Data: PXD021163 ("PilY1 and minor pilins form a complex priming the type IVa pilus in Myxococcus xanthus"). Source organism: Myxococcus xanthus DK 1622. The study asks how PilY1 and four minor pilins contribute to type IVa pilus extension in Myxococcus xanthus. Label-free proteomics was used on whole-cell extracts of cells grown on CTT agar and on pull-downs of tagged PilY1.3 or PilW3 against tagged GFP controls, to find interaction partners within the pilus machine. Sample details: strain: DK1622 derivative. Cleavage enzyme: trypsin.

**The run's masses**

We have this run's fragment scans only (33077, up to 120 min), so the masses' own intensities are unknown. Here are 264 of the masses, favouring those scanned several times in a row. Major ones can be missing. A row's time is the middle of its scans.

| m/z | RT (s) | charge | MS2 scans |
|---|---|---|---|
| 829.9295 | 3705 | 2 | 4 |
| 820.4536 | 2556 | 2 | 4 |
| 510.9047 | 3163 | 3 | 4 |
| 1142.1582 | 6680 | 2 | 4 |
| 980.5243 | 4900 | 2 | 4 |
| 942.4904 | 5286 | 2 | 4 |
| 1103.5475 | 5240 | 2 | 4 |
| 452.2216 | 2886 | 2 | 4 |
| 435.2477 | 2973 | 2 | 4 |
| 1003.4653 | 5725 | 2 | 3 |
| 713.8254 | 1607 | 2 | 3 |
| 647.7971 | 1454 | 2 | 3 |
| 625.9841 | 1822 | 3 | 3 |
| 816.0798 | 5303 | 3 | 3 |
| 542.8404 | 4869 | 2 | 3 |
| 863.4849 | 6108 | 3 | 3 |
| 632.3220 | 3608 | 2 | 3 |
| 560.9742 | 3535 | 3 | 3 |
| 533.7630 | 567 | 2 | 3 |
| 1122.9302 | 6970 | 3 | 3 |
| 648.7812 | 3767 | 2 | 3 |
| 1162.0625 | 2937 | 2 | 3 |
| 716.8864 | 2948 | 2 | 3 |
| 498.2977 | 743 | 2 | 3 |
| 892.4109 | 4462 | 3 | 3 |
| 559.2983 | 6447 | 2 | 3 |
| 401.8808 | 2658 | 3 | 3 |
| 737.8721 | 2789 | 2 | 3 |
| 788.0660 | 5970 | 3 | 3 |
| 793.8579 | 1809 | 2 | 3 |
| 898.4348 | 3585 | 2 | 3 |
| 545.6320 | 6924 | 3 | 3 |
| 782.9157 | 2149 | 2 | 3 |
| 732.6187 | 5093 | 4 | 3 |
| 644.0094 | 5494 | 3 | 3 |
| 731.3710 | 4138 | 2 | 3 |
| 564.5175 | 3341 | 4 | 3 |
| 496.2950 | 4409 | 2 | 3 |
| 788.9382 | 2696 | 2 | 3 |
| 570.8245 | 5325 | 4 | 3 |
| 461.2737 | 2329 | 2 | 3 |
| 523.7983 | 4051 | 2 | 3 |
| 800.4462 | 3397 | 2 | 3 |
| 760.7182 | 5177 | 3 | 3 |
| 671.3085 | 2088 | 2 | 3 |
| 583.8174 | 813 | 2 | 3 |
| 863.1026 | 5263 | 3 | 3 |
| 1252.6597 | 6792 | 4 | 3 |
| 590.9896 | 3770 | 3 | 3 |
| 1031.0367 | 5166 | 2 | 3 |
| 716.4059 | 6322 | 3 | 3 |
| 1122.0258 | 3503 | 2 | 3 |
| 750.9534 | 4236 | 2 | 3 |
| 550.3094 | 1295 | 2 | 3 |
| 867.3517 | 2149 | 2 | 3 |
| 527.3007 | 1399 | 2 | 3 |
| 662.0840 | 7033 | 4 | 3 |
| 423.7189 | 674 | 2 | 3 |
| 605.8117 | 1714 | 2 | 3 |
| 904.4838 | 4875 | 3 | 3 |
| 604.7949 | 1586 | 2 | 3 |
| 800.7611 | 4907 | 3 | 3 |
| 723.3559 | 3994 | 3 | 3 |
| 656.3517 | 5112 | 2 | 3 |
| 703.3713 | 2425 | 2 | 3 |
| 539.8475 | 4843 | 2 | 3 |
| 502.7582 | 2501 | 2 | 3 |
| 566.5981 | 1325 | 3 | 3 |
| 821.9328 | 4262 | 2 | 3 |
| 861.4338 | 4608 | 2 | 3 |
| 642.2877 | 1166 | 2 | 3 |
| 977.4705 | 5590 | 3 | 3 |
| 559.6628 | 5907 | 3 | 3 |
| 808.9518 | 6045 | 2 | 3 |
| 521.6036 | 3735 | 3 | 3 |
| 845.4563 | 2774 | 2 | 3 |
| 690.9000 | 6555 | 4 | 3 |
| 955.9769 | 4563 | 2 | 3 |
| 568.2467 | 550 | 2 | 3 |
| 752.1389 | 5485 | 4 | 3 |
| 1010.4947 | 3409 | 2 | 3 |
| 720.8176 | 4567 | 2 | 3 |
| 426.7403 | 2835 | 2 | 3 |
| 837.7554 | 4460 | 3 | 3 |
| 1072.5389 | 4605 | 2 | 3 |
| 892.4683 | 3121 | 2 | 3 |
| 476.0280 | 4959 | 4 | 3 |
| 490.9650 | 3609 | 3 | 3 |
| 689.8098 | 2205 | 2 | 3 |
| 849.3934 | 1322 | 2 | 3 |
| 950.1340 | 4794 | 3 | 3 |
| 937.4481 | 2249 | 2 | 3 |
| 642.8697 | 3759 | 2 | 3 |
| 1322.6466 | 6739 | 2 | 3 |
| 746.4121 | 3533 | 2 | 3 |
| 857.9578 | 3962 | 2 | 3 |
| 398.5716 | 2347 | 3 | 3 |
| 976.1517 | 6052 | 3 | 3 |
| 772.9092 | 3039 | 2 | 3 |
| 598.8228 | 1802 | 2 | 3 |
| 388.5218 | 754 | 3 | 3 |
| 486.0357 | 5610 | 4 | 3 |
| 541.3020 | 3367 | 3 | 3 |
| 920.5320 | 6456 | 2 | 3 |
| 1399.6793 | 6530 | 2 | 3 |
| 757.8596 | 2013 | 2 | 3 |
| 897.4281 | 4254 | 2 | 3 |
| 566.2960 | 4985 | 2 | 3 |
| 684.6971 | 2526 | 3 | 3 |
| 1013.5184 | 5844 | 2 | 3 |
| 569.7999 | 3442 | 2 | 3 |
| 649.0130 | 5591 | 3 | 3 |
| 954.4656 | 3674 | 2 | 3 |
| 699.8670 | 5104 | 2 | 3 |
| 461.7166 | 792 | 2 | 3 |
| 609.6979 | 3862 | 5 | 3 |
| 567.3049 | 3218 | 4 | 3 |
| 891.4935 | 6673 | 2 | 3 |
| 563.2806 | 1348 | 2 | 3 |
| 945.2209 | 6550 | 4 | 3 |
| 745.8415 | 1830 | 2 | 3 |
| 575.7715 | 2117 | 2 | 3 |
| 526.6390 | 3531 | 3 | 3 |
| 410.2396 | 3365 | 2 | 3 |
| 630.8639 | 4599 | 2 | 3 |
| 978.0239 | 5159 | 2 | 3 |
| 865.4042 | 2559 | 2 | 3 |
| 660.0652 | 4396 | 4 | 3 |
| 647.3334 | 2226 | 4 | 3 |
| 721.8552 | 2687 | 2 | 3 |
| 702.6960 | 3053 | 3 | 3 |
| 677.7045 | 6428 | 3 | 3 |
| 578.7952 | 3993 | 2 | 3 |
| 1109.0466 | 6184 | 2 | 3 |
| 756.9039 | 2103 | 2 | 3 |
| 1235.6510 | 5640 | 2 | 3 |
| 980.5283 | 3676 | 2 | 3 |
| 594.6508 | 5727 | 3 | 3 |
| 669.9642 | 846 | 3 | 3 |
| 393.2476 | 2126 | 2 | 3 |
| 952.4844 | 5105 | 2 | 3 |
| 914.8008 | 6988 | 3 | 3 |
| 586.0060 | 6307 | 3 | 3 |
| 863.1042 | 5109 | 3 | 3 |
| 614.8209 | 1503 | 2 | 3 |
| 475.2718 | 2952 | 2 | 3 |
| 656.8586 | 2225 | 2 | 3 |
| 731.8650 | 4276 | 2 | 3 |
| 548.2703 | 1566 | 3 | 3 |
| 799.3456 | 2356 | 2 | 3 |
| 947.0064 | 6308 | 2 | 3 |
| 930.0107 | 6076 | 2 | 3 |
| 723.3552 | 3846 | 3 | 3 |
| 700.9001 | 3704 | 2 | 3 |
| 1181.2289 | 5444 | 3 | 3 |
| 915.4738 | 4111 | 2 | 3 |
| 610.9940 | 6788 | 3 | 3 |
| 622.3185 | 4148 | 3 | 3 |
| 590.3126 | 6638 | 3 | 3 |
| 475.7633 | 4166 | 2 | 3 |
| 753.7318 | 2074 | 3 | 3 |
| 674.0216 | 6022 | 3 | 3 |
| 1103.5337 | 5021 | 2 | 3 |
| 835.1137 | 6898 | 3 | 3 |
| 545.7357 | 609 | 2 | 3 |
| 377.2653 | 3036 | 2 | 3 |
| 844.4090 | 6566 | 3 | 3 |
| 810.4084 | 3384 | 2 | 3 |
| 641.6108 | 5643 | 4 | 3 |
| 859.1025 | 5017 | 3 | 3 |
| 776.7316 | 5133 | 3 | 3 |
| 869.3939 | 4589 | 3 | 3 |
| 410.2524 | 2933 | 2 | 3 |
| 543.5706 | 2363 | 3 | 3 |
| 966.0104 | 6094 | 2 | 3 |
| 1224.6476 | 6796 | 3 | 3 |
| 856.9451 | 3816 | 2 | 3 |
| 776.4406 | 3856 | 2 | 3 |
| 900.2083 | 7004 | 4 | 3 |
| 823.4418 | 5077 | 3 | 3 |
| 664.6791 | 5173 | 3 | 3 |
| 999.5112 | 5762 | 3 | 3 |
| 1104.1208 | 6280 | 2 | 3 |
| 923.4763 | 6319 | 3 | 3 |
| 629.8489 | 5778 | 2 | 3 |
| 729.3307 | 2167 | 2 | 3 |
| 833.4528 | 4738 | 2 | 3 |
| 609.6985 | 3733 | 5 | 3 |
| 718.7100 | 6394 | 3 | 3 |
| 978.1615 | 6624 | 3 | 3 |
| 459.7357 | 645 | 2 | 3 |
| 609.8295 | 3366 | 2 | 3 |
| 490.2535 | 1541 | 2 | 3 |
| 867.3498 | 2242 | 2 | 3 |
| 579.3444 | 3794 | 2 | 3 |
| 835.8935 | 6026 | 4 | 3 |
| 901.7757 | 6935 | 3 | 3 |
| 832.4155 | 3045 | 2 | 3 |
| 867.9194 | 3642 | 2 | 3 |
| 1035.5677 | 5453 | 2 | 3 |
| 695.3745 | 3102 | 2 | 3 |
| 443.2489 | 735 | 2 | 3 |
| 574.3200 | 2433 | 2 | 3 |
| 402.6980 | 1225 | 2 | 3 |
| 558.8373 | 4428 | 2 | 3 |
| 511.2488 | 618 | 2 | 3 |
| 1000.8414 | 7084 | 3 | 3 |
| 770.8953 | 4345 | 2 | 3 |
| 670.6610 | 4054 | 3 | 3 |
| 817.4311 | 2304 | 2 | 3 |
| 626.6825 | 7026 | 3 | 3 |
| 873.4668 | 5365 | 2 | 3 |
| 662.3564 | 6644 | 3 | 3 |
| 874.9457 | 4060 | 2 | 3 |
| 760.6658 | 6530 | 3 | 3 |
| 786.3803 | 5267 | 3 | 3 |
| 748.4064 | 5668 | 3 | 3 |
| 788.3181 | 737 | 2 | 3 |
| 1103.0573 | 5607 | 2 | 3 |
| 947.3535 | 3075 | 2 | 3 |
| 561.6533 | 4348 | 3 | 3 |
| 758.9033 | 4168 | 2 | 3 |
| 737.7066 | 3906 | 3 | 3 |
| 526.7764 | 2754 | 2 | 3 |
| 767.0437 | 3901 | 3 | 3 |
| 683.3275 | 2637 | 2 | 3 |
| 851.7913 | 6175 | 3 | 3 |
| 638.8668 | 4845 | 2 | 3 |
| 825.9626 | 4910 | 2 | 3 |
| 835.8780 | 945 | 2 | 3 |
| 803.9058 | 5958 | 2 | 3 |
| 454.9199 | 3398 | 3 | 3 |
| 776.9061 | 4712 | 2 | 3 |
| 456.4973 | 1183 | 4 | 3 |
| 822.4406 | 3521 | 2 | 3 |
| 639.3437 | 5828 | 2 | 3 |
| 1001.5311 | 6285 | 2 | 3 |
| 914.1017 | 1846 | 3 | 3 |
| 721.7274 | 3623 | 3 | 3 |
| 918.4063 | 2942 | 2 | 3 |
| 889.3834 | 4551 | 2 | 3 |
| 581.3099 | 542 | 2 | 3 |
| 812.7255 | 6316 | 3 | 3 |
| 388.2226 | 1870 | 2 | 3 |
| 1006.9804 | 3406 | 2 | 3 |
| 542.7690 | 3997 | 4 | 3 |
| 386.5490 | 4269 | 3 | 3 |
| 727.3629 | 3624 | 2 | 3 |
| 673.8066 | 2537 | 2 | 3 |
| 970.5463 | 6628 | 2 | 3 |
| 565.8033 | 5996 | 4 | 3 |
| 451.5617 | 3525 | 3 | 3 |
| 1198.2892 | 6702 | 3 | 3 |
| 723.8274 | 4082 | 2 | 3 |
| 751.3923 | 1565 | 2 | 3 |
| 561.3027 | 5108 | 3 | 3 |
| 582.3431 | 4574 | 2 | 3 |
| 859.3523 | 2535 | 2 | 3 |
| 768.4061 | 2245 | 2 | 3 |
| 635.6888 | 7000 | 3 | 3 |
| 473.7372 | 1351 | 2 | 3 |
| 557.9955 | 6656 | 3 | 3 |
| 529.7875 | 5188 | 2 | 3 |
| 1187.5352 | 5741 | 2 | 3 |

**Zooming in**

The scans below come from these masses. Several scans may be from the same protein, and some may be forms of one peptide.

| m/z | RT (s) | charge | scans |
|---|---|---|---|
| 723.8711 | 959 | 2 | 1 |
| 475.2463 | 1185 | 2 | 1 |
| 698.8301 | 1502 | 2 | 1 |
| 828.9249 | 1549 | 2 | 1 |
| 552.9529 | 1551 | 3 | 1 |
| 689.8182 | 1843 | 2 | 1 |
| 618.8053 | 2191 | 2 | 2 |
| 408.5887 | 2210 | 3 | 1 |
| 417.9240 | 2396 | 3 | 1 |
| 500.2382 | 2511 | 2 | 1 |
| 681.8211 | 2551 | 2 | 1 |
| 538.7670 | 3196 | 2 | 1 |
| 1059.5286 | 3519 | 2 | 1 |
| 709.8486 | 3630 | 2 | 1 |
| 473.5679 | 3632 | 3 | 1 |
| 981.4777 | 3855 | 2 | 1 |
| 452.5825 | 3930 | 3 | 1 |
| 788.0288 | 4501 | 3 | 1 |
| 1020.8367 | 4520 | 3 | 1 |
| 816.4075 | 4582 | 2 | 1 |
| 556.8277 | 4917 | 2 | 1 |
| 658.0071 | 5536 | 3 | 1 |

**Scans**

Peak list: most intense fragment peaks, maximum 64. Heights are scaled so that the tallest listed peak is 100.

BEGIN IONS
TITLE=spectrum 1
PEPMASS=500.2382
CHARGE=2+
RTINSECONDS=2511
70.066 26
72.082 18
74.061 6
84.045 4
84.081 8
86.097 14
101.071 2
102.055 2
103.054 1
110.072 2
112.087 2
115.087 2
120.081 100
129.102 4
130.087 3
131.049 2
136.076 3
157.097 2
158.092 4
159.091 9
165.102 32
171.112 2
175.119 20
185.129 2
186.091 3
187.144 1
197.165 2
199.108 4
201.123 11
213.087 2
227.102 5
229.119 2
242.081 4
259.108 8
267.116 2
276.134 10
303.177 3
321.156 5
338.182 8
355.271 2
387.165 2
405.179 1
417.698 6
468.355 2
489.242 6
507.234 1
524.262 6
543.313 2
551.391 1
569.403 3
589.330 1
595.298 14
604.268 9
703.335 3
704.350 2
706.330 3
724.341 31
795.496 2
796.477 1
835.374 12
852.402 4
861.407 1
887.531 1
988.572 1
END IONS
Peak identities:
mz,ion
175.119,y1+
338.182,y2+
524.262,y3+
595.298,y4+
724.341,y5+
852.402,y6+
276.134,b2+
405.179,b3+
158.092,y1-NH3+
321.156,y2-NH3+
507.234,y3-NH3+
706.330,y5-H2O+
835.374,y6-NH3+
417.698,y6-H2O++
259.108,b2-NH3+
387.165,b3-H2O+
84.045,imm(E-H2O)
101.071,imm(Q)
102.055,imm(E)
112.087,imm(R-NH3)
120.081,imm(F)
136.076,imm(Y)
159.091,imm(W)
Candidate peptides: {"FQEAWYR": 0.99}

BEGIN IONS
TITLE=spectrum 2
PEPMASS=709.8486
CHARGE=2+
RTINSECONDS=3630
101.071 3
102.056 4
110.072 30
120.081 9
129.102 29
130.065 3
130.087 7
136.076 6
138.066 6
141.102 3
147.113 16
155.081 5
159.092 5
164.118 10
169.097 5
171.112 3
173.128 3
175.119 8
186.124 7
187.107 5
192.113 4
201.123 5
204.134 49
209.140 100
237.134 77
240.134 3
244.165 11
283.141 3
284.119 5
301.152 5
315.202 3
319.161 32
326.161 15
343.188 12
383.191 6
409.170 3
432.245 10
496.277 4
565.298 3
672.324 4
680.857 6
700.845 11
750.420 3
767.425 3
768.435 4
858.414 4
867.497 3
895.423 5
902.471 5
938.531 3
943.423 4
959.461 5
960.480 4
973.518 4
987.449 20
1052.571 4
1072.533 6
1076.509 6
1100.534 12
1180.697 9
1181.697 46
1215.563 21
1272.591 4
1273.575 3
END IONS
Peak identities:
mz,ion
147.113,y1+
204.134,y2+
319.161,y3+
432.245,y4+
1076.509,y9+
343.188,b2+
672.324,b5+
858.414,b6+
987.449,b7+
1100.534,b8+
1215.563,b9+
1272.591,b10+
129.102,y1-H2O+
130.087,y1-NH3+
186.124,y2-H2O+
187.107,y2-NH3+
301.152,y3-H2O+
326.161,b2-NH3+
959.461,a7+
1072.533,a8+
700.845,precursor-H2O++
102.056,imm(E)
159.092,imm(W)
Candidate peptides: {"WRPMTWELDGK": 0.99}

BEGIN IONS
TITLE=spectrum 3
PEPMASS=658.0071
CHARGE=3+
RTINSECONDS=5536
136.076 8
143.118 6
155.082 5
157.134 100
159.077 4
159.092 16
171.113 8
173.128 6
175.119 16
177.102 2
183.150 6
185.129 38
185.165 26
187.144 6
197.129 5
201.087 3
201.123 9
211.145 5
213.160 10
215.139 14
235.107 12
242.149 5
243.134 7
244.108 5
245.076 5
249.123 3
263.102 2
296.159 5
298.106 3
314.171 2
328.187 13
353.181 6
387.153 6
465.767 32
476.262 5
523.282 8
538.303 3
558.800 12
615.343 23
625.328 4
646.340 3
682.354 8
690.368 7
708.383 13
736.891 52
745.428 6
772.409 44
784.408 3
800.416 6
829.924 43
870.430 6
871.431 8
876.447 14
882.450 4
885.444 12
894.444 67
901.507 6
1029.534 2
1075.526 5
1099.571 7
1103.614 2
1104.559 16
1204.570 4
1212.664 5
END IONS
Peak identities:
mz,ion
175.119,y1+
476.262,y4+
465.767,y8++
523.282,y9++
558.800,y10++
615.343,y11++
708.383,y12++
736.891,y13++
772.409,y14++
829.924,y15++
894.444,y16++
185.129,b2+
314.171,b3+
800.416,y7-NH3+
1099.571,y10-NH3+
885.444,y16-H2O++
296.159,b3-H2O+
157.134,a2+
155.082,internal PG
215.139,internal IE-CO
243.134,internal IE
244.108,internal GW
245.076,internal ED
159.092,imm(W)
Candidate peptides: {"AIEDAGWLADIANRFPGR": 0.99}

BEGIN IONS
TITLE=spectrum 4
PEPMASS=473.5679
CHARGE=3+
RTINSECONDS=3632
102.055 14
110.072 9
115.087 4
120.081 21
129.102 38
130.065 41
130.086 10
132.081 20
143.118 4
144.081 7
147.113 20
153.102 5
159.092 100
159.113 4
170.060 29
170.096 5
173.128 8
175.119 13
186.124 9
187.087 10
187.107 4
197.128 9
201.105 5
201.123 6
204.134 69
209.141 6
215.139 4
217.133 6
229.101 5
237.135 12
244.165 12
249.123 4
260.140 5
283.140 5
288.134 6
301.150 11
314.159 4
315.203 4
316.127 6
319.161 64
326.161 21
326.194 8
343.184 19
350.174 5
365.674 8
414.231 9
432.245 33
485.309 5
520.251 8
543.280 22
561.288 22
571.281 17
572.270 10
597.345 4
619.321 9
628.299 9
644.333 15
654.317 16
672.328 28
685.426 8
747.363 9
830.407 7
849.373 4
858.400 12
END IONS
The same neutral mass as scan 2, at another charge and at about the same time. The peaks in common include that scan's b2+, b5+, b6+, y1+, y2+, y3+ and y4+.
Peak identities:
mz,ion
147.113,y1+
204.134,y2+
319.161,y3+
432.245,y4+
561.288,y5+
747.363,y6+
343.184,b2+
571.281,b4+
672.328,b5+
858.400,b6+
129.102,y1-H2O+
130.086,y1-NH3+
186.124,y2-H2O+
187.107,y2-NH3+
301.150,y3-H2O+
414.231,y4-H2O+
543.280,y5-H2O+
365.674,y6-NH3++
830.407,y7-H2O+
326.161,b2-NH3+
654.317,b5-H2O+
644.333,a5+
201.105,internal PM-CO
229.101,internal PM
260.140,internal TW-CO
288.134,internal TW
316.127,internal WE
102.055,imm(E)
159.092,imm(W)
Candidate peptides: {"WRPMTWELDGK": 0.99}

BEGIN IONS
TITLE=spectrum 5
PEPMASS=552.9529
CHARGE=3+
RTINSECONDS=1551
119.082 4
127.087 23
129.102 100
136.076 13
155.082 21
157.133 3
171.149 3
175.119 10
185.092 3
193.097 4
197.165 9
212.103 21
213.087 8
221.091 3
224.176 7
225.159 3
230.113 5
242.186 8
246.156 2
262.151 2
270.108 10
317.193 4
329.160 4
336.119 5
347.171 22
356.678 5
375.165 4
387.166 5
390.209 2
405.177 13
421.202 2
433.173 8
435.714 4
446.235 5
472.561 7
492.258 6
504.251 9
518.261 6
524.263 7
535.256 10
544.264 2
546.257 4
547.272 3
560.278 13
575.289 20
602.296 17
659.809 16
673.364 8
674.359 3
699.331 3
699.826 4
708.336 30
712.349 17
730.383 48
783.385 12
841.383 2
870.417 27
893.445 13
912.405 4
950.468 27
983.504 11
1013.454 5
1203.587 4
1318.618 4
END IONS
Peak identities:
mz,ion
175.119,y1+
262.151,y2+
390.209,y3+
504.251,y4+
575.289,y5+
712.349,y6+
356.678,y6++
783.385,y7+
870.417,y8+
435.714,y8++
983.504,y9+
492.258,y9++
1203.587,y11+
602.296,y11++
1318.618,y12+
659.809,y12++
708.336,y13++
472.561,y13+++
242.186,b2+
674.359,b6+
699.331,y13-H2O++
699.826,y13-NH3++
224.176,b2-H2O+
225.159,b2-NH3+
547.272,precursor-NH3+++
270.108,internal PDG
336.119,internal DGY
433.173,internal PDGY
546.257,internal PDGYL
136.076,imm(Y)
Candidate peptides: {"KLPDGYLSAHANQSR": 0.99}

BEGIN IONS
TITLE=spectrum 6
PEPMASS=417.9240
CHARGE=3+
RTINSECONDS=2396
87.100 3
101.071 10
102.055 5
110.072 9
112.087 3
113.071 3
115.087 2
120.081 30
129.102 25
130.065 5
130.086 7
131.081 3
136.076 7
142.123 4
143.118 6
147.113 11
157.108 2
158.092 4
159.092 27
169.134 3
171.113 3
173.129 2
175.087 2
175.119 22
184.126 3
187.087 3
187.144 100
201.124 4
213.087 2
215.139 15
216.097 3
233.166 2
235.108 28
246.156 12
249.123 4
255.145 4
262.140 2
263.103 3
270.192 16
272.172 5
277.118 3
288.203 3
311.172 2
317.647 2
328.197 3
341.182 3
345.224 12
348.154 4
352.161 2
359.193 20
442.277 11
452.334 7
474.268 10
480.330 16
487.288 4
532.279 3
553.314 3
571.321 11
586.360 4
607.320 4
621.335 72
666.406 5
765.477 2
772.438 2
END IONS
Peak identities:
mz,ion
147.113,y1+
262.140,y2+
359.193,y3+
487.288,y4+
586.360,y5+
772.438,y6+
328.197,y8+++
270.192,b2+
184.126,b3++
480.330,b4+
666.406,b5+
765.477,b6+
129.102,y1-H2O+
130.086,y1-NH3+
341.182,y3-H2O+
175.119,b3-H2O++
452.334,a4+
112.087,imm(R-NH3)
159.092,imm(W)
Candidate peptides: {"RLPLWVKPDK": 0.99}

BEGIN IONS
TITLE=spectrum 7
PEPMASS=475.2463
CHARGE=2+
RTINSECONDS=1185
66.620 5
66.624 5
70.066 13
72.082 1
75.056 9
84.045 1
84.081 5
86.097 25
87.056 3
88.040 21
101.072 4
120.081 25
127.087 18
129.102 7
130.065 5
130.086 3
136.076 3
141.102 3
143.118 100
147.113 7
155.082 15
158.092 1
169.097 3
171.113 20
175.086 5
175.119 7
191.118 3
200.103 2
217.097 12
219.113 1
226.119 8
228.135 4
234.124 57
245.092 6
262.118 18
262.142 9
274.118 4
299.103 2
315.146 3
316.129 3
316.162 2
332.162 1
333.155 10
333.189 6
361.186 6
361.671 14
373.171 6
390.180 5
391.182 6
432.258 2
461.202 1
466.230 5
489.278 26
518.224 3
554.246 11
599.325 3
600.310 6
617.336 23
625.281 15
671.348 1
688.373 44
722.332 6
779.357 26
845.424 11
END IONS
Peak identities:
mz,ion
175.119,y1+
333.189,y3+
432.258,y4+
489.278,y5+
617.336,y6+
688.373,y7+
262.118,b2+
333.155,b3+
158.092,y1-NH3+
316.162,y3-NH3+
599.325,y6-H2O+
600.310,y6-NH3+
671.348,y7-NH3+
245.092,b2-NH3+
315.146,b3-H2O+
316.129,b3-NH3+
87.056,a1+
234.124,a2+
228.135,internal GVA
72.082,imm(V)
84.045,imm(Q-NH3)
101.072,imm(Q)
120.081,imm(F)
Candidate peptides: {"NFAQGVASR": 0.99}

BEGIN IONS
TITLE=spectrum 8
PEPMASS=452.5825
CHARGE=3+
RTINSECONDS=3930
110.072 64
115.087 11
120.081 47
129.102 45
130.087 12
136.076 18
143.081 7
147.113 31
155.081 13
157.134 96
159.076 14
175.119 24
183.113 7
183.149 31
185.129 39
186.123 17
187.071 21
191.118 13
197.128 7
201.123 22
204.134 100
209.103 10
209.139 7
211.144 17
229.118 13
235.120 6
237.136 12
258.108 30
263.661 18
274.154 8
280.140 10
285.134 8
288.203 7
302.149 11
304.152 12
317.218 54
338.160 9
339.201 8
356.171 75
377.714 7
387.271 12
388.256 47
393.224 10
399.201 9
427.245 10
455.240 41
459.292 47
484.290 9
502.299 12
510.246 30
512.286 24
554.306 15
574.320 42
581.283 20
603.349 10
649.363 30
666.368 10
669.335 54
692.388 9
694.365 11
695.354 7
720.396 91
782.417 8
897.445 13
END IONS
Peak identities:
mz,ion
147.113,y1+
204.134,y2+
317.218,y3+
388.256,y4+
459.292,y5+
574.320,y6+
356.171,b3+
455.240,b4+
554.306,b5+
669.335,b6+
782.417,b7+
897.445,b8+
129.102,y1-H2O+
130.087,y1-NH3+
186.123,y2-H2O+
338.160,b3-H2O+
191.118,a2+
427.245,a4+
115.087,internal AA-CO
143.081,internal AA
157.134,internal AL-CO
159.076,internal DA-CO
185.129,internal AL
187.071,internal DA
201.123,internal DL-CO
209.139,internal HV-CO
229.118,internal DL
237.136,internal HV
258.108,internal DAA
285.134,internal FH
110.072,imm(H)
120.081,imm(F)
Candidate peptides: {"AFHVVDLDAALGK": 0.99}

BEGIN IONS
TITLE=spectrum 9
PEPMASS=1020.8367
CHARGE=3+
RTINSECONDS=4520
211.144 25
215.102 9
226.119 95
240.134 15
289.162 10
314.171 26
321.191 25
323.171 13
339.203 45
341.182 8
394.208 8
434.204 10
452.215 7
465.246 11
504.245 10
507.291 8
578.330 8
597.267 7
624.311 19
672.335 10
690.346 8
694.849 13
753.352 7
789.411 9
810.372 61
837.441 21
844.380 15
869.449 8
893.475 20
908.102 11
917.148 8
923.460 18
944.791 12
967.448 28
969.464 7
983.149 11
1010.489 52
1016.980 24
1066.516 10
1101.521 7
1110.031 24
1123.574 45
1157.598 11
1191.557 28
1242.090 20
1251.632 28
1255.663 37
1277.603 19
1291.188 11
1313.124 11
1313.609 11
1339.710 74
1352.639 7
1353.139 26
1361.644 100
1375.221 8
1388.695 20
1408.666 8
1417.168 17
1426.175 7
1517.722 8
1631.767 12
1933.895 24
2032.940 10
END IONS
Peak identities:
mz,ion
289.162,y3+
624.311,y6+
753.352,y7+
810.372,y8+
923.460,y9+
1010.489,y10+
1123.574,y11+
1251.632,y12+
1388.695,y13+
694.849,y13++
1517.722,y14+
1631.767,y15+
1933.895,y18+
967.448,y18++
2032.940,y19+
1016.980,y19++
1066.516,y20++
1110.031,y21++
1191.557,y22++
1242.090,y23++
1277.603,y24++
1361.644,y26++
908.102,y26+++
211.144,b2+
339.203,b3+
507.291,b5+
578.330,b6+
969.464,b18++
1313.124,b25++
1101.521,y21-NH3++
1352.639,y26-H2O++
1353.139,y26-NH3++
1417.168,y27-NH3++
321.191,b3-H2O+
226.119,internal PQ
240.134,internal PAA
323.171,internal PQP
341.182,internal PAAT
394.208,internal PQPA
465.246,internal PQPAA
504.245,internal PAATY
Candidate peptides: {"IPQPAATYSVVGNMNEHQLSIGESTFGGR": 0.99}

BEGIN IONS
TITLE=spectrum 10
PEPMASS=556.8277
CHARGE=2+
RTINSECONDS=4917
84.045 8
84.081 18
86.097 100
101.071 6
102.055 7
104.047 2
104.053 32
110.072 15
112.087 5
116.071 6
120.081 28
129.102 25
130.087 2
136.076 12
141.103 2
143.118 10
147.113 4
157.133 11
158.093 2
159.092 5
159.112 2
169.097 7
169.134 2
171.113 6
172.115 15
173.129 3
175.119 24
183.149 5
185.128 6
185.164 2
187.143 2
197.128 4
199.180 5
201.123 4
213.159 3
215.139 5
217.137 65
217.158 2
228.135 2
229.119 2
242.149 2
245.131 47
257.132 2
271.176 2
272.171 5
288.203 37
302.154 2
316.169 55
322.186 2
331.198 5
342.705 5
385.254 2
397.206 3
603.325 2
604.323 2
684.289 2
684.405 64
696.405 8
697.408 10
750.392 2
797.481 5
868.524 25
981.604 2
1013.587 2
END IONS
Peak identities:
mz,ion
175.119,y1+
288.203,y2+
684.405,y6+
342.705,y6++
797.481,y7+
868.524,y8+
981.604,y9+
245.131,b2+
316.169,b3+
158.093,y1-NH3+
271.176,y2-NH3+
217.137,a2+
141.103,internal PA-CO
157.133,internal IA-CO
169.097,internal PA
185.128,internal IA
201.123,internal ID-CO
229.119,internal ID
397.206,internal PAID
86.097,imm(L/I)
104.053,imm(M)
112.087,imm(R-NH3)
Candidate peptides: {"MIAIPAIDLR": 0.99}

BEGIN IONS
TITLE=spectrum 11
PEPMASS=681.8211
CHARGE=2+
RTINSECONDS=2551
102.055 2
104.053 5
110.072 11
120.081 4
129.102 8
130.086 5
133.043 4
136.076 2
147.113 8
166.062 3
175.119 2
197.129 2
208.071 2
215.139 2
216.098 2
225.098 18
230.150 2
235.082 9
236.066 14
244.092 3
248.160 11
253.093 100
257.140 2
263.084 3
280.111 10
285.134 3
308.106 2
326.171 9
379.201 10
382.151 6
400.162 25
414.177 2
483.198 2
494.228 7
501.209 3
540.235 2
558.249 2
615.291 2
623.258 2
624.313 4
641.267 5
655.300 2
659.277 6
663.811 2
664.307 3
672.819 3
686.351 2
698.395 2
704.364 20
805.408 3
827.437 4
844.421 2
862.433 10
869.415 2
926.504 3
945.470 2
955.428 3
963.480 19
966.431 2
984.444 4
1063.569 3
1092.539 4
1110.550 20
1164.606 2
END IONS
Peak identities:
mz,ion
147.113,y1+
248.160,y2+
379.201,y3+
494.228,y4+
704.364,y6+
805.408,y7+
862.433,y8+
963.480,y9+
1110.550,y10+
624.313,y11++
253.093,b2+
400.162,b3+
501.209,b4+
659.277,b6+
869.415,b8+
984.444,b9+
558.249,b10++
129.102,y1-H2O+
130.086,y1-NH3+
230.150,y2-H2O+
686.351,y6-H2O+
844.421,y8-H2O+
945.470,y9-H2O+
1092.539,y10-H2O+
235.082,b2-H2O+
382.151,b3-H2O+
483.198,b4-H2O+
641.267,b6-H2O+
966.431,b9-H2O+
225.098,a2+
672.819,precursor-H2O++
257.140,internal HF-CO
285.134,internal HF
326.171,internal PLD
104.053,imm(M)
110.072,imm(H)
120.081,imm(F)
Candidate peptides: {"DHFTGTPLDMTK": 0.99}
Probable second peptide in the scan: C[Carbamidomethyl]FEDDNVTHVEGGVNPVR/3 at m/z 681.98, with y1+ 175.119, b2+ 308.106, y7+ 698.395, y8+ 827.437, y9+ 926.504, y10+ 1063.569, y11+ 1164.606

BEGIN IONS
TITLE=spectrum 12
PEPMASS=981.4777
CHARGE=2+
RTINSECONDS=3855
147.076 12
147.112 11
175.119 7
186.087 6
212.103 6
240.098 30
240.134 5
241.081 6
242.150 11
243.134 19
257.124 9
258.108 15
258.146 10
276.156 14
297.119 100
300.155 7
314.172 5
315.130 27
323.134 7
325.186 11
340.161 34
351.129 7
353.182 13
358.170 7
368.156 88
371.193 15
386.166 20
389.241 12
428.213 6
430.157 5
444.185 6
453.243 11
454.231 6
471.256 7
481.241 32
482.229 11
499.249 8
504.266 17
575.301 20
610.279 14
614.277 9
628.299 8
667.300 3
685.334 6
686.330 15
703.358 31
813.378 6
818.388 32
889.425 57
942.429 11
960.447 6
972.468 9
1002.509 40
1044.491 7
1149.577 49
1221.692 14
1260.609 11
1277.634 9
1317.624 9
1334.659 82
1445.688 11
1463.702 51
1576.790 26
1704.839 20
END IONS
Peak identities:
mz,ion
147.112,y1+
276.156,y2+
389.241,y3+
504.266,y4+
575.301,y5+
703.358,y6+
818.388,y7+
889.425,y8+
1002.509,y9+
1149.577,y10+
1277.634,y11+
1334.659,y12+
1463.702,y13+
1576.790,y14+
1704.839,y16+
258.108,b2+
315.130,b3+
386.166,b4+
499.249,b5+
628.299,b6+
813.378,b8+
960.447,b9+
258.146,y2-H2O+
686.330,y6-NH3+
1260.609,y11-NH3+
1317.624,y12-NH3+
1445.688,y13-H2O+
240.098,b2-H2O+
241.081,b2-NH3+
297.119,b3-H2O+
368.156,b4-H2O+
481.241,b5-H2O+
482.229,b5-NH3+
610.279,b6-H2O+
667.300,b7-H2O+
942.429,b9-H2O+
358.170,a4+
471.256,a5+
972.468,precursor-H2O++
186.087,internal QG
242.150,internal GAL
243.134,internal LE
257.124,internal QGA
300.155,internal LEG
314.172,internal ALE
371.193,internal GALE
428.213,internal LEGQ
430.157,internal DQAD
Candidate peptides: {"EQGALEGQFLADQADIEK": 0.99}

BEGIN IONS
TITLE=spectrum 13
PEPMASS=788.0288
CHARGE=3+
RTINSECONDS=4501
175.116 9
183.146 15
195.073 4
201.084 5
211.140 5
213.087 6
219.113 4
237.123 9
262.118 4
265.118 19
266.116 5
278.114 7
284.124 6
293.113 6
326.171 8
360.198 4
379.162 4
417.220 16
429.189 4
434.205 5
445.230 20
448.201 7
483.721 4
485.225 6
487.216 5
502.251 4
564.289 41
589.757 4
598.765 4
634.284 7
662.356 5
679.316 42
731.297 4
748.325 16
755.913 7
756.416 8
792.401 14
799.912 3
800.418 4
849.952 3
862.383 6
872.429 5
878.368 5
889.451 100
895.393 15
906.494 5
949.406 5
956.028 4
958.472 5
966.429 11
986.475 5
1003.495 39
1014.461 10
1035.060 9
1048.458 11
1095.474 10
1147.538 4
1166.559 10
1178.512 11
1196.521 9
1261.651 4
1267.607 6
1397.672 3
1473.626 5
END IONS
Peak identities:
mz,ion
175.116,y1+
360.198,y3+
417.220,y4+
564.289,y5+
679.316,y6+
792.401,y7+
889.451,y8+
445.230,y8++
1003.495,y9+
502.251,y9++
1166.559,y10+
1267.607,y11+
487.216,b5+
634.284,b6+
748.325,b7+
895.393,b8+
448.201,b8++
966.429,b9+
483.721,b9++
1095.474,b10+
1196.521,b11+
598.765,b11++
1473.626,b13+
872.429,y8-NH3+
986.475,y9-NH3+
731.297,b7-NH3+
878.368,b8-NH3+
949.406,b9-NH3+
1178.512,b11-H2O+
589.757,b11-H2O++
219.113,internal FA
237.123,internal TY-CO
262.118,internal FN
265.118,internal TY
278.114,internal YN
326.171,internal PID
379.162,internal TYN
Candidate peptides: {"GADKDFNFAETYNPIDFGGQR": 0.99}

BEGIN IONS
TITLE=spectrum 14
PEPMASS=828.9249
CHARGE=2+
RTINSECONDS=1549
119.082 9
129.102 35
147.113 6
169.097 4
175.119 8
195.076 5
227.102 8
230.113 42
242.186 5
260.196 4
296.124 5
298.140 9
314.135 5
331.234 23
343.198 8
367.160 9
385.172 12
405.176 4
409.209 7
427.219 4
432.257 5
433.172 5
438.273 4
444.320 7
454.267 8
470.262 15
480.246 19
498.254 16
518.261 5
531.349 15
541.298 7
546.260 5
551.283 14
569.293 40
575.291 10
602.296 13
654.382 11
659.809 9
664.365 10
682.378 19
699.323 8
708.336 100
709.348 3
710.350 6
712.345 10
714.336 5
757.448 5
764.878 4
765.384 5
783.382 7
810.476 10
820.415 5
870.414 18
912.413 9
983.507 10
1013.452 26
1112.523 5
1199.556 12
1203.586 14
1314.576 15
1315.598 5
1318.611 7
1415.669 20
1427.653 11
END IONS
Same neutral mass as scan 5, in a different charge state and at about the same time. The peaks in common include scan 5's y7+, y8+, y9+, y11+, y11++, y12+, y12++ and y13++.
Peak identities:
mz,ion
175.119,y1+
575.291,y5+
712.345,y6+
783.382,y7+
870.414,y8+
983.507,y9+
1203.586,y11+
602.296,y11++
1318.611,y12+
659.809,y12++
1415.669,y13+
708.336,y13++
764.878,y14++
242.186,b2+
454.267,b4+
765.384,y7-H2O+
699.323,y13-H2O++
820.415,precursor-NH3++
433.172,internal PDGY
Candidate peptides: {"KLPDGYLSAHANQSR": 0.99}
Probable second peptide in the scan: TQIDSVTSDYDREK/2 at m/z 828.89, with y1+ 147.113, b2+ 230.113, b3+ 343.198, y3+ 432.257, y5+ 710.350, y8+ 1013.452, y9+ 1112.523, y10+ 1199.556, y11+ 1314.576

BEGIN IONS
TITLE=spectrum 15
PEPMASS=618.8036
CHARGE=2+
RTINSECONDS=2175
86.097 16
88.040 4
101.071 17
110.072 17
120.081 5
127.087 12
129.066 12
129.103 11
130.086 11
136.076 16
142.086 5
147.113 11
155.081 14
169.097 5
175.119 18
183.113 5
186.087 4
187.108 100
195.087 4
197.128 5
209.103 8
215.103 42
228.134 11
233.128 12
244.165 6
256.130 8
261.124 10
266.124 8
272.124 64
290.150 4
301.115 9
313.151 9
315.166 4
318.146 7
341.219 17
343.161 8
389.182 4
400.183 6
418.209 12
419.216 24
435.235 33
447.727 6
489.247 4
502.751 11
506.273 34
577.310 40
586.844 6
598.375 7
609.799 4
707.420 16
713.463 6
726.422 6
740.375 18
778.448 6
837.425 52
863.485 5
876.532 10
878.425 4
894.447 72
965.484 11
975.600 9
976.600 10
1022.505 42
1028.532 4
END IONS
Peak identities:
mz,ion
175.119,y1+
435.235,y3+
506.273,y4+
577.310,y5+
740.375,y6+
837.425,y7+
419.216,y7++
894.447,y8+
447.727,y8++
965.484,y9+
1022.505,y10+
215.103,b2+
272.124,b3+
343.161,b4+
400.183,b5+
418.209,y3-NH3+
489.247,y4-NH3+
88.040,a1+
187.108,a2+
315.166,a4+
609.799,precursor-H2O++
127.087,internal GP-CO
155.081,internal GP
169.097,internal AP
186.087,internal GAG
233.128,internal PY-CO
261.124,internal PY
318.146,internal GPY
389.182,internal AGPY
136.076,imm(Y)
Candidate peptides: {"DVGAGPYAAPYR": 0.99}
Probable second peptide in the scan: GAVAGHNNGVVYIRPSIK/3 at m/z 618.01, with b2+ 129.066, y1+ 147.113, b3+ 228.134, y6+ 713.463, y7+ 876.532, y8+ 975.600

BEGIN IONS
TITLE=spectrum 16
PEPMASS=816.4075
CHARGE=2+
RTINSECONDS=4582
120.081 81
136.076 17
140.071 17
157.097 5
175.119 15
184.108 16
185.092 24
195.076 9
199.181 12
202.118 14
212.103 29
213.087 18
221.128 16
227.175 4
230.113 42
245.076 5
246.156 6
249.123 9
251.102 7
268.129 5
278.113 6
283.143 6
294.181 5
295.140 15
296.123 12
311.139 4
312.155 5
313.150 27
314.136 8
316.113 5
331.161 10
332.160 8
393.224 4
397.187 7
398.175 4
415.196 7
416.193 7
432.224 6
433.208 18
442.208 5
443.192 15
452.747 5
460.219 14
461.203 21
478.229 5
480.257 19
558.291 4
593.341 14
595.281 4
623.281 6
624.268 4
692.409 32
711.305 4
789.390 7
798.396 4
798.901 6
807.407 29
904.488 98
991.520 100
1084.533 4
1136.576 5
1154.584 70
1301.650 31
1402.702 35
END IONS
Peak identities:
mz,ion
175.119,y1+
246.156,y2+
393.224,y3+
480.257,y4+
593.341,y5+
692.409,y6+
904.488,y8+
452.747,y8++
991.520,y9+
1154.584,y10+
1301.650,y11+
1402.702,y12+
230.113,b2+
331.161,b3+
478.229,b4+
1136.576,y10-H2O+
212.103,b2-H2O+
213.087,b2-NH3+
313.150,b3-H2O+
314.136,b3-NH3+
460.219,b4-H2O+
461.203,b4-NH3+
623.281,b5-H2O+
624.268,b5-NH3+
711.305,b6-NH3+
202.118,a2+
807.407,precursor-H2O++
157.097,internal SP-CO
185.092,internal SP
221.128,internal TF-CO
249.123,internal TF
251.102,internal YS
283.143,internal FY-CO
311.139,internal FY
312.155,internal PDV
120.081,imm(F)
136.076,imm(Y)
Candidate peptides: {"QTTFYSPDVISFAR": 0.99}

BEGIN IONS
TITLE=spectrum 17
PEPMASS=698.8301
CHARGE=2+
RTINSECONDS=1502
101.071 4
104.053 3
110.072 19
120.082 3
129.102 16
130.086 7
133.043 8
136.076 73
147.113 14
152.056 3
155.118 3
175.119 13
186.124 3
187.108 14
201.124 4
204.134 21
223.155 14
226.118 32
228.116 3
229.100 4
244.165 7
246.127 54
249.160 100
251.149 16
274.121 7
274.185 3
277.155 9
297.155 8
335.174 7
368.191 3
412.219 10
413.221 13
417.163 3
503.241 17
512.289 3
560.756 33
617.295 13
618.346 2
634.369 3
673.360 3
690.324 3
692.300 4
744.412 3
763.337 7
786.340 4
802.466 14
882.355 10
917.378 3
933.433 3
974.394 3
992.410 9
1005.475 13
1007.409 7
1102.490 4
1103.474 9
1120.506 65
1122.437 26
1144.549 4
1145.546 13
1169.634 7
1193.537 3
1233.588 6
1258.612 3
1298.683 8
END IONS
Peak identities:
mz,ion
147.113,y1+
204.134,y2+
335.174,y3+
1005.475,y9+
503.241,y9++
1120.506,y10+
560.756,y10++
1233.588,y11+
617.295,y11++
277.155,b2+
933.433,b8+
1193.537,b10+
129.102,y1-H2O+
130.086,y1-NH3+
186.124,y2-H2O+
187.108,y2-NH3+
1102.490,y10-H2O+
1103.474,y10-NH3+
249.160,a2+
690.324,precursor-NH3++
104.053,imm(M)
136.076,imm(Y)
Candidate peptides: {"YIDGNVRDEMGK": 0.99}

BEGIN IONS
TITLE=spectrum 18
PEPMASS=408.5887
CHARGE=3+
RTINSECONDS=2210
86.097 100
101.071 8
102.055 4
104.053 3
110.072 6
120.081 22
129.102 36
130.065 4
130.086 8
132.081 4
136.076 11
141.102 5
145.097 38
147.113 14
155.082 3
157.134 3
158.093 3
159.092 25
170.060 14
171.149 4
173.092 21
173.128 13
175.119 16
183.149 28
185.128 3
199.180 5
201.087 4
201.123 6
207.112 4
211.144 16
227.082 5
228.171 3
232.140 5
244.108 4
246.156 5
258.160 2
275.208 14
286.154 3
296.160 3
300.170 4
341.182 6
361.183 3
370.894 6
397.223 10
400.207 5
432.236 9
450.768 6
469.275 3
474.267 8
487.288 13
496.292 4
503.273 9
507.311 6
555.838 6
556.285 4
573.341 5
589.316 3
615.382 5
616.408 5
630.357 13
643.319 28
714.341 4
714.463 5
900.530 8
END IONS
Peak identities:
mz,ion
147.113,y1+
275.208,y2+
487.288,y4+
615.382,y5+
900.530,y7+
450.768,y7++
507.311,y8++
555.838,y9++
370.894,y9+++
211.144,b2+
129.102,y1-H2O+
130.086,y1-NH3+
469.275,y4-H2O+
183.149,a2+
341.182,internal KPD
397.223,internal PLW
496.292,internal PLWV
86.097,imm(L/I)
159.092,imm(W)
Candidate peptides: {"LPLWVKPDKK": 0.99}

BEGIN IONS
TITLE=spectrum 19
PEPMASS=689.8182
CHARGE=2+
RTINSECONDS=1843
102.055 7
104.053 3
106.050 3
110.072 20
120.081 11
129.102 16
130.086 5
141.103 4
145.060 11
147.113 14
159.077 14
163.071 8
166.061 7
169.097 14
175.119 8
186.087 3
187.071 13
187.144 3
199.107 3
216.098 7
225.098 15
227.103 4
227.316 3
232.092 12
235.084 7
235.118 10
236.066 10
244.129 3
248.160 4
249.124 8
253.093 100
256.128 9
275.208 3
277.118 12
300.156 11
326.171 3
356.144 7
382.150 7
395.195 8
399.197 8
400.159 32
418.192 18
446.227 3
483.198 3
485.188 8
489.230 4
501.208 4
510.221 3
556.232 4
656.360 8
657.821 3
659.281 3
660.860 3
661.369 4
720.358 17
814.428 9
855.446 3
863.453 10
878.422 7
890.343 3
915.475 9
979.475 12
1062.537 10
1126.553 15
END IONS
Against scan 11, this peptide measures about 15.99 Da heavier. Recurring here: scan 11's b2+, b3+, b4+, b6+, y1+ and y2+. Shifted by that mass: scan 11's y3+ to 395.195, y4+ to 510.221, y6+ to 720.358, y8+ to 878.422, y9+ to 979.475.
Peak identities:
mz,ion
147.113,y1+
248.160,y2+
395.195,y3+
510.221,y4+
720.358,y6+
878.422,y8+
979.475,y9+
1126.553,y10+
253.093,b2+
400.159,b3+
501.208,b4+
659.281,b6+
129.102,y1-H2O+
130.086,y1-NH3+
446.227,y4-CH4SO+
656.360,y6-CH4SO+
814.428,y8-CH4SO+
915.475,y9-CH4SO+
235.084,b2-H2O+
382.150,b3-H2O+
483.198,b4-H2O+
225.098,a2+
657.821,precursor-CH4SO++
159.077,internal TG
199.107,internal TP
249.124,internal FT
256.128,internal GTP
326.171,internal PLD
104.053,imm(M)
110.072,imm(H)
120.081,imm(F)
Candidate peptides: {"DHFTGTPLDM[Oxidation]TK": 0.99}

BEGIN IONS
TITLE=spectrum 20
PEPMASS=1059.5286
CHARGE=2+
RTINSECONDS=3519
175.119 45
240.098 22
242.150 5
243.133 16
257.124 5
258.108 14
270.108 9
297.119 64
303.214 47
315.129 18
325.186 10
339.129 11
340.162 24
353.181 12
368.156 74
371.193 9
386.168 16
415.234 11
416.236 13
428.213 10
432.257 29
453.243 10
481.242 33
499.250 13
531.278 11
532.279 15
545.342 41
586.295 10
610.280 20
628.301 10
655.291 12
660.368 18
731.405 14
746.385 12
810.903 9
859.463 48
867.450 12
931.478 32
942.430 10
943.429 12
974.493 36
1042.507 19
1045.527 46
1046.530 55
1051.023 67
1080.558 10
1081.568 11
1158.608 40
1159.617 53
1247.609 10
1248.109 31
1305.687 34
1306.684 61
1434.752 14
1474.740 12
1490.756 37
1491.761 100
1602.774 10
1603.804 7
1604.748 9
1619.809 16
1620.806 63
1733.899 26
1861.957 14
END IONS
Against scan 12, the neutral mass is about 156.10 Da heavier. Recurring here: that scan's b2+, b3+, b4+, b5+ and b6+. Shifted by that mass: that scan's y1+ to 303.214 (y2+ here), y2+ to 432.257 (y3+ here), y3+ to 545.342 (y4+ here), y4+ to 660.368 (y5+ here), y5+ to 731.405 (y6+ here).
Peak identities:
mz,ion
175.119,y1+
303.214,y2+
432.257,y3+
545.342,y4+
660.368,y5+
731.405,y6+
859.463,y7+
974.493,y8+
1045.527,y9+
1158.608,y10+
1305.687,y11+
1490.756,y13+
1619.809,y14+
258.108,b2+
315.129,b3+
386.168,b4+
499.250,b5+
628.301,b6+
415.234,y3-NH3+
1602.774,y14-NH3+
240.098,b2-H2O+
297.119,b3-H2O+
368.156,b4-H2O+
481.242,b5-H2O+
610.280,b6-H2O+
942.430,b9-H2O+
943.429,b9-NH3+
1051.023,precursor-NH3++
242.150,internal GAL
243.133,internal LE
257.124,internal QGA
371.193,internal GALE
428.213,internal LEGQ
1046.530,y9+ isotope
1159.617,y10+ isotope
Candidate peptides: {"EQGALEGQFLADQADIEKR": 0.99}

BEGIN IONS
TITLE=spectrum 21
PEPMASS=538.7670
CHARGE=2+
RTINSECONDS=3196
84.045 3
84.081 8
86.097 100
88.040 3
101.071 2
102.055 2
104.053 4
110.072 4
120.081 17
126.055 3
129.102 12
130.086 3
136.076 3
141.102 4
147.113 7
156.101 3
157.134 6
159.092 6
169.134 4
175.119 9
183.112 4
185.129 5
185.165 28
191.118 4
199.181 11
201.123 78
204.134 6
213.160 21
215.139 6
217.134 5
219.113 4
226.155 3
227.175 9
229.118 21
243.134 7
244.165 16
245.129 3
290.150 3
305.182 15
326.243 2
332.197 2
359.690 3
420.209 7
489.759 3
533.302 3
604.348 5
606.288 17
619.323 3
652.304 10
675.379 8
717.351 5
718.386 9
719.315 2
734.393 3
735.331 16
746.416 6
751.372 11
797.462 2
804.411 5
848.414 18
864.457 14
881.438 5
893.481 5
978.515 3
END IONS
Peak identities:
mz,ion
147.113,y1+
204.134,y2+
305.182,y3+
420.209,y4+
606.288,y5+
735.331,y6+
848.414,y7+
229.118,b2+
129.102,y1-H2O+
130.086,y1-NH3+
88.040,a1+
201.123,a2+
199.181,internal II-CO
215.139,internal IE-CO
227.175,internal II
243.134,internal IE
84.045,imm(E-H2O)
84.081,imm(K-NH3)
86.097,imm(L/I)
102.055,imm(E)
159.092,imm(W)
Candidate peptides: {"DIIEWDTGK": 0.99}

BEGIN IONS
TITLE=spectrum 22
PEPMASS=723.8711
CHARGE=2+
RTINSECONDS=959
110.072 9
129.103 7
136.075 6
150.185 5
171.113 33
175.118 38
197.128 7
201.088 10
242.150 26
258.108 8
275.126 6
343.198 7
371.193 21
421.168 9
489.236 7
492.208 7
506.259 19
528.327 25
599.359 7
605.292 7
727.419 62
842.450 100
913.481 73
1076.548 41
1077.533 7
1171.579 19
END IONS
Peak identities:
mz,ion
175.118,y1+
528.327,y4+
599.359,y5+
727.419,y7+
842.450,y8+
913.481,y9+
1076.548,y10+
171.113,b2+
242.150,b3+
371.193,b4+
605.292,b6+
343.198,a4+
201.088,internal AE
258.108,internal GAE
421.168,internal GAEY
136.075,imm(Y)
Candidate peptides: {"LGAEYADGAAPQKR": 0.99}

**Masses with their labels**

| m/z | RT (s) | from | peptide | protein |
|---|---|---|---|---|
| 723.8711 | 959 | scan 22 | LGAEYADGAAPQKR | Dipeptidase (Q1CY13) |
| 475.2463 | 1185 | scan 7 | NFAQGVASR | Dipeptidase (Q1CY13) |
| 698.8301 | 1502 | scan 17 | YIDGNVRDEMGK | Dipeptidase (Q1CY13) |
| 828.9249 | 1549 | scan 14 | KLPDGYLSAHANQSR | Dipeptidase (Q1CY13) |
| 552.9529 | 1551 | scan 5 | KLPDGYLSAHANQSR | Dipeptidase (Q1CY13) |
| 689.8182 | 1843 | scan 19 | DHFTGTPLDM[Oxidation]TK | Dipeptidase (Q1CY13) |
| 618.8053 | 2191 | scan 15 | DVGAGPYAAPYR | Dipeptidase (Q1CY13) |
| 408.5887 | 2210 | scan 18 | LPLWVKPDKK | Dipeptidase (Q1CY13) |
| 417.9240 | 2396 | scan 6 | RLPLWVKPDK | Dipeptidase (Q1CY13) |
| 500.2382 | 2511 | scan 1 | FQEAWYR | Dipeptidase (Q1CY13) |
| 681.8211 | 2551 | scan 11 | DHFTGTPLDMTK | Dipeptidase (Q1CY13) |
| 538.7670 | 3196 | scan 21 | DIIEWDTGK | Dipeptidase (Q1CY13) |
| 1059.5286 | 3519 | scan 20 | EQGALEGQFLADQADIEKR | Dipeptidase (Q1CY13) |
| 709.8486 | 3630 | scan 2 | WRPMTWELDGK | Dipeptidase (Q1CY13) |
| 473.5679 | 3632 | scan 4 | WRPMTWELDGK | Dipeptidase (Q1CY13) |
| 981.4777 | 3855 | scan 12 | EQGALEGQFLADQADIEK | Dipeptidase (Q1CY13) |
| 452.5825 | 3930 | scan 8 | AFHVVDLDAALGK | hisA |
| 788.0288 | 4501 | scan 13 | GADKDFNFAETYNPIDFGGQR | Dipeptidase (Q1CY13) |
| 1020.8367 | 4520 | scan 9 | IPQPAATYSVVGNMNEHQLSIGESTFGGR | Dipeptidase (Q1CY13) |
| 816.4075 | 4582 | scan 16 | QTTFYSPDVISFAR | Dipeptidase (Q1CY13) |
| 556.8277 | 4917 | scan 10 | MIAIPAIDLR | hisA |
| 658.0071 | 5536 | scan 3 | AIEDAGWLADIANRFPGR | hisA |

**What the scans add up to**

- Scans 1, 2, 4, 5, 6, 7, 9, 11, 12, 13, 14, 15, 16, 17, 18, 19, 20, 21 and 22: 16 peptides of Dipeptidase (MXAN_6589, Q1CY13). These scans cover residues 71-79, 84-112, 190-204, 214-227, 234-254, 273-296, 308-342, 400-408, 441-459, 501-512 and 518-524 of its 567 residues.
- Scans 3, 8 and 10: 3 peptides of 1-(5-phosphoribosyl)-5-[(5-phosphoribosylamino)methylideneamino] imidazole-4-carboxamide isomerase (hisA, Q1D4M2). These scans cover residues 1-10, 46-58 and 106-123 of its 238 residues.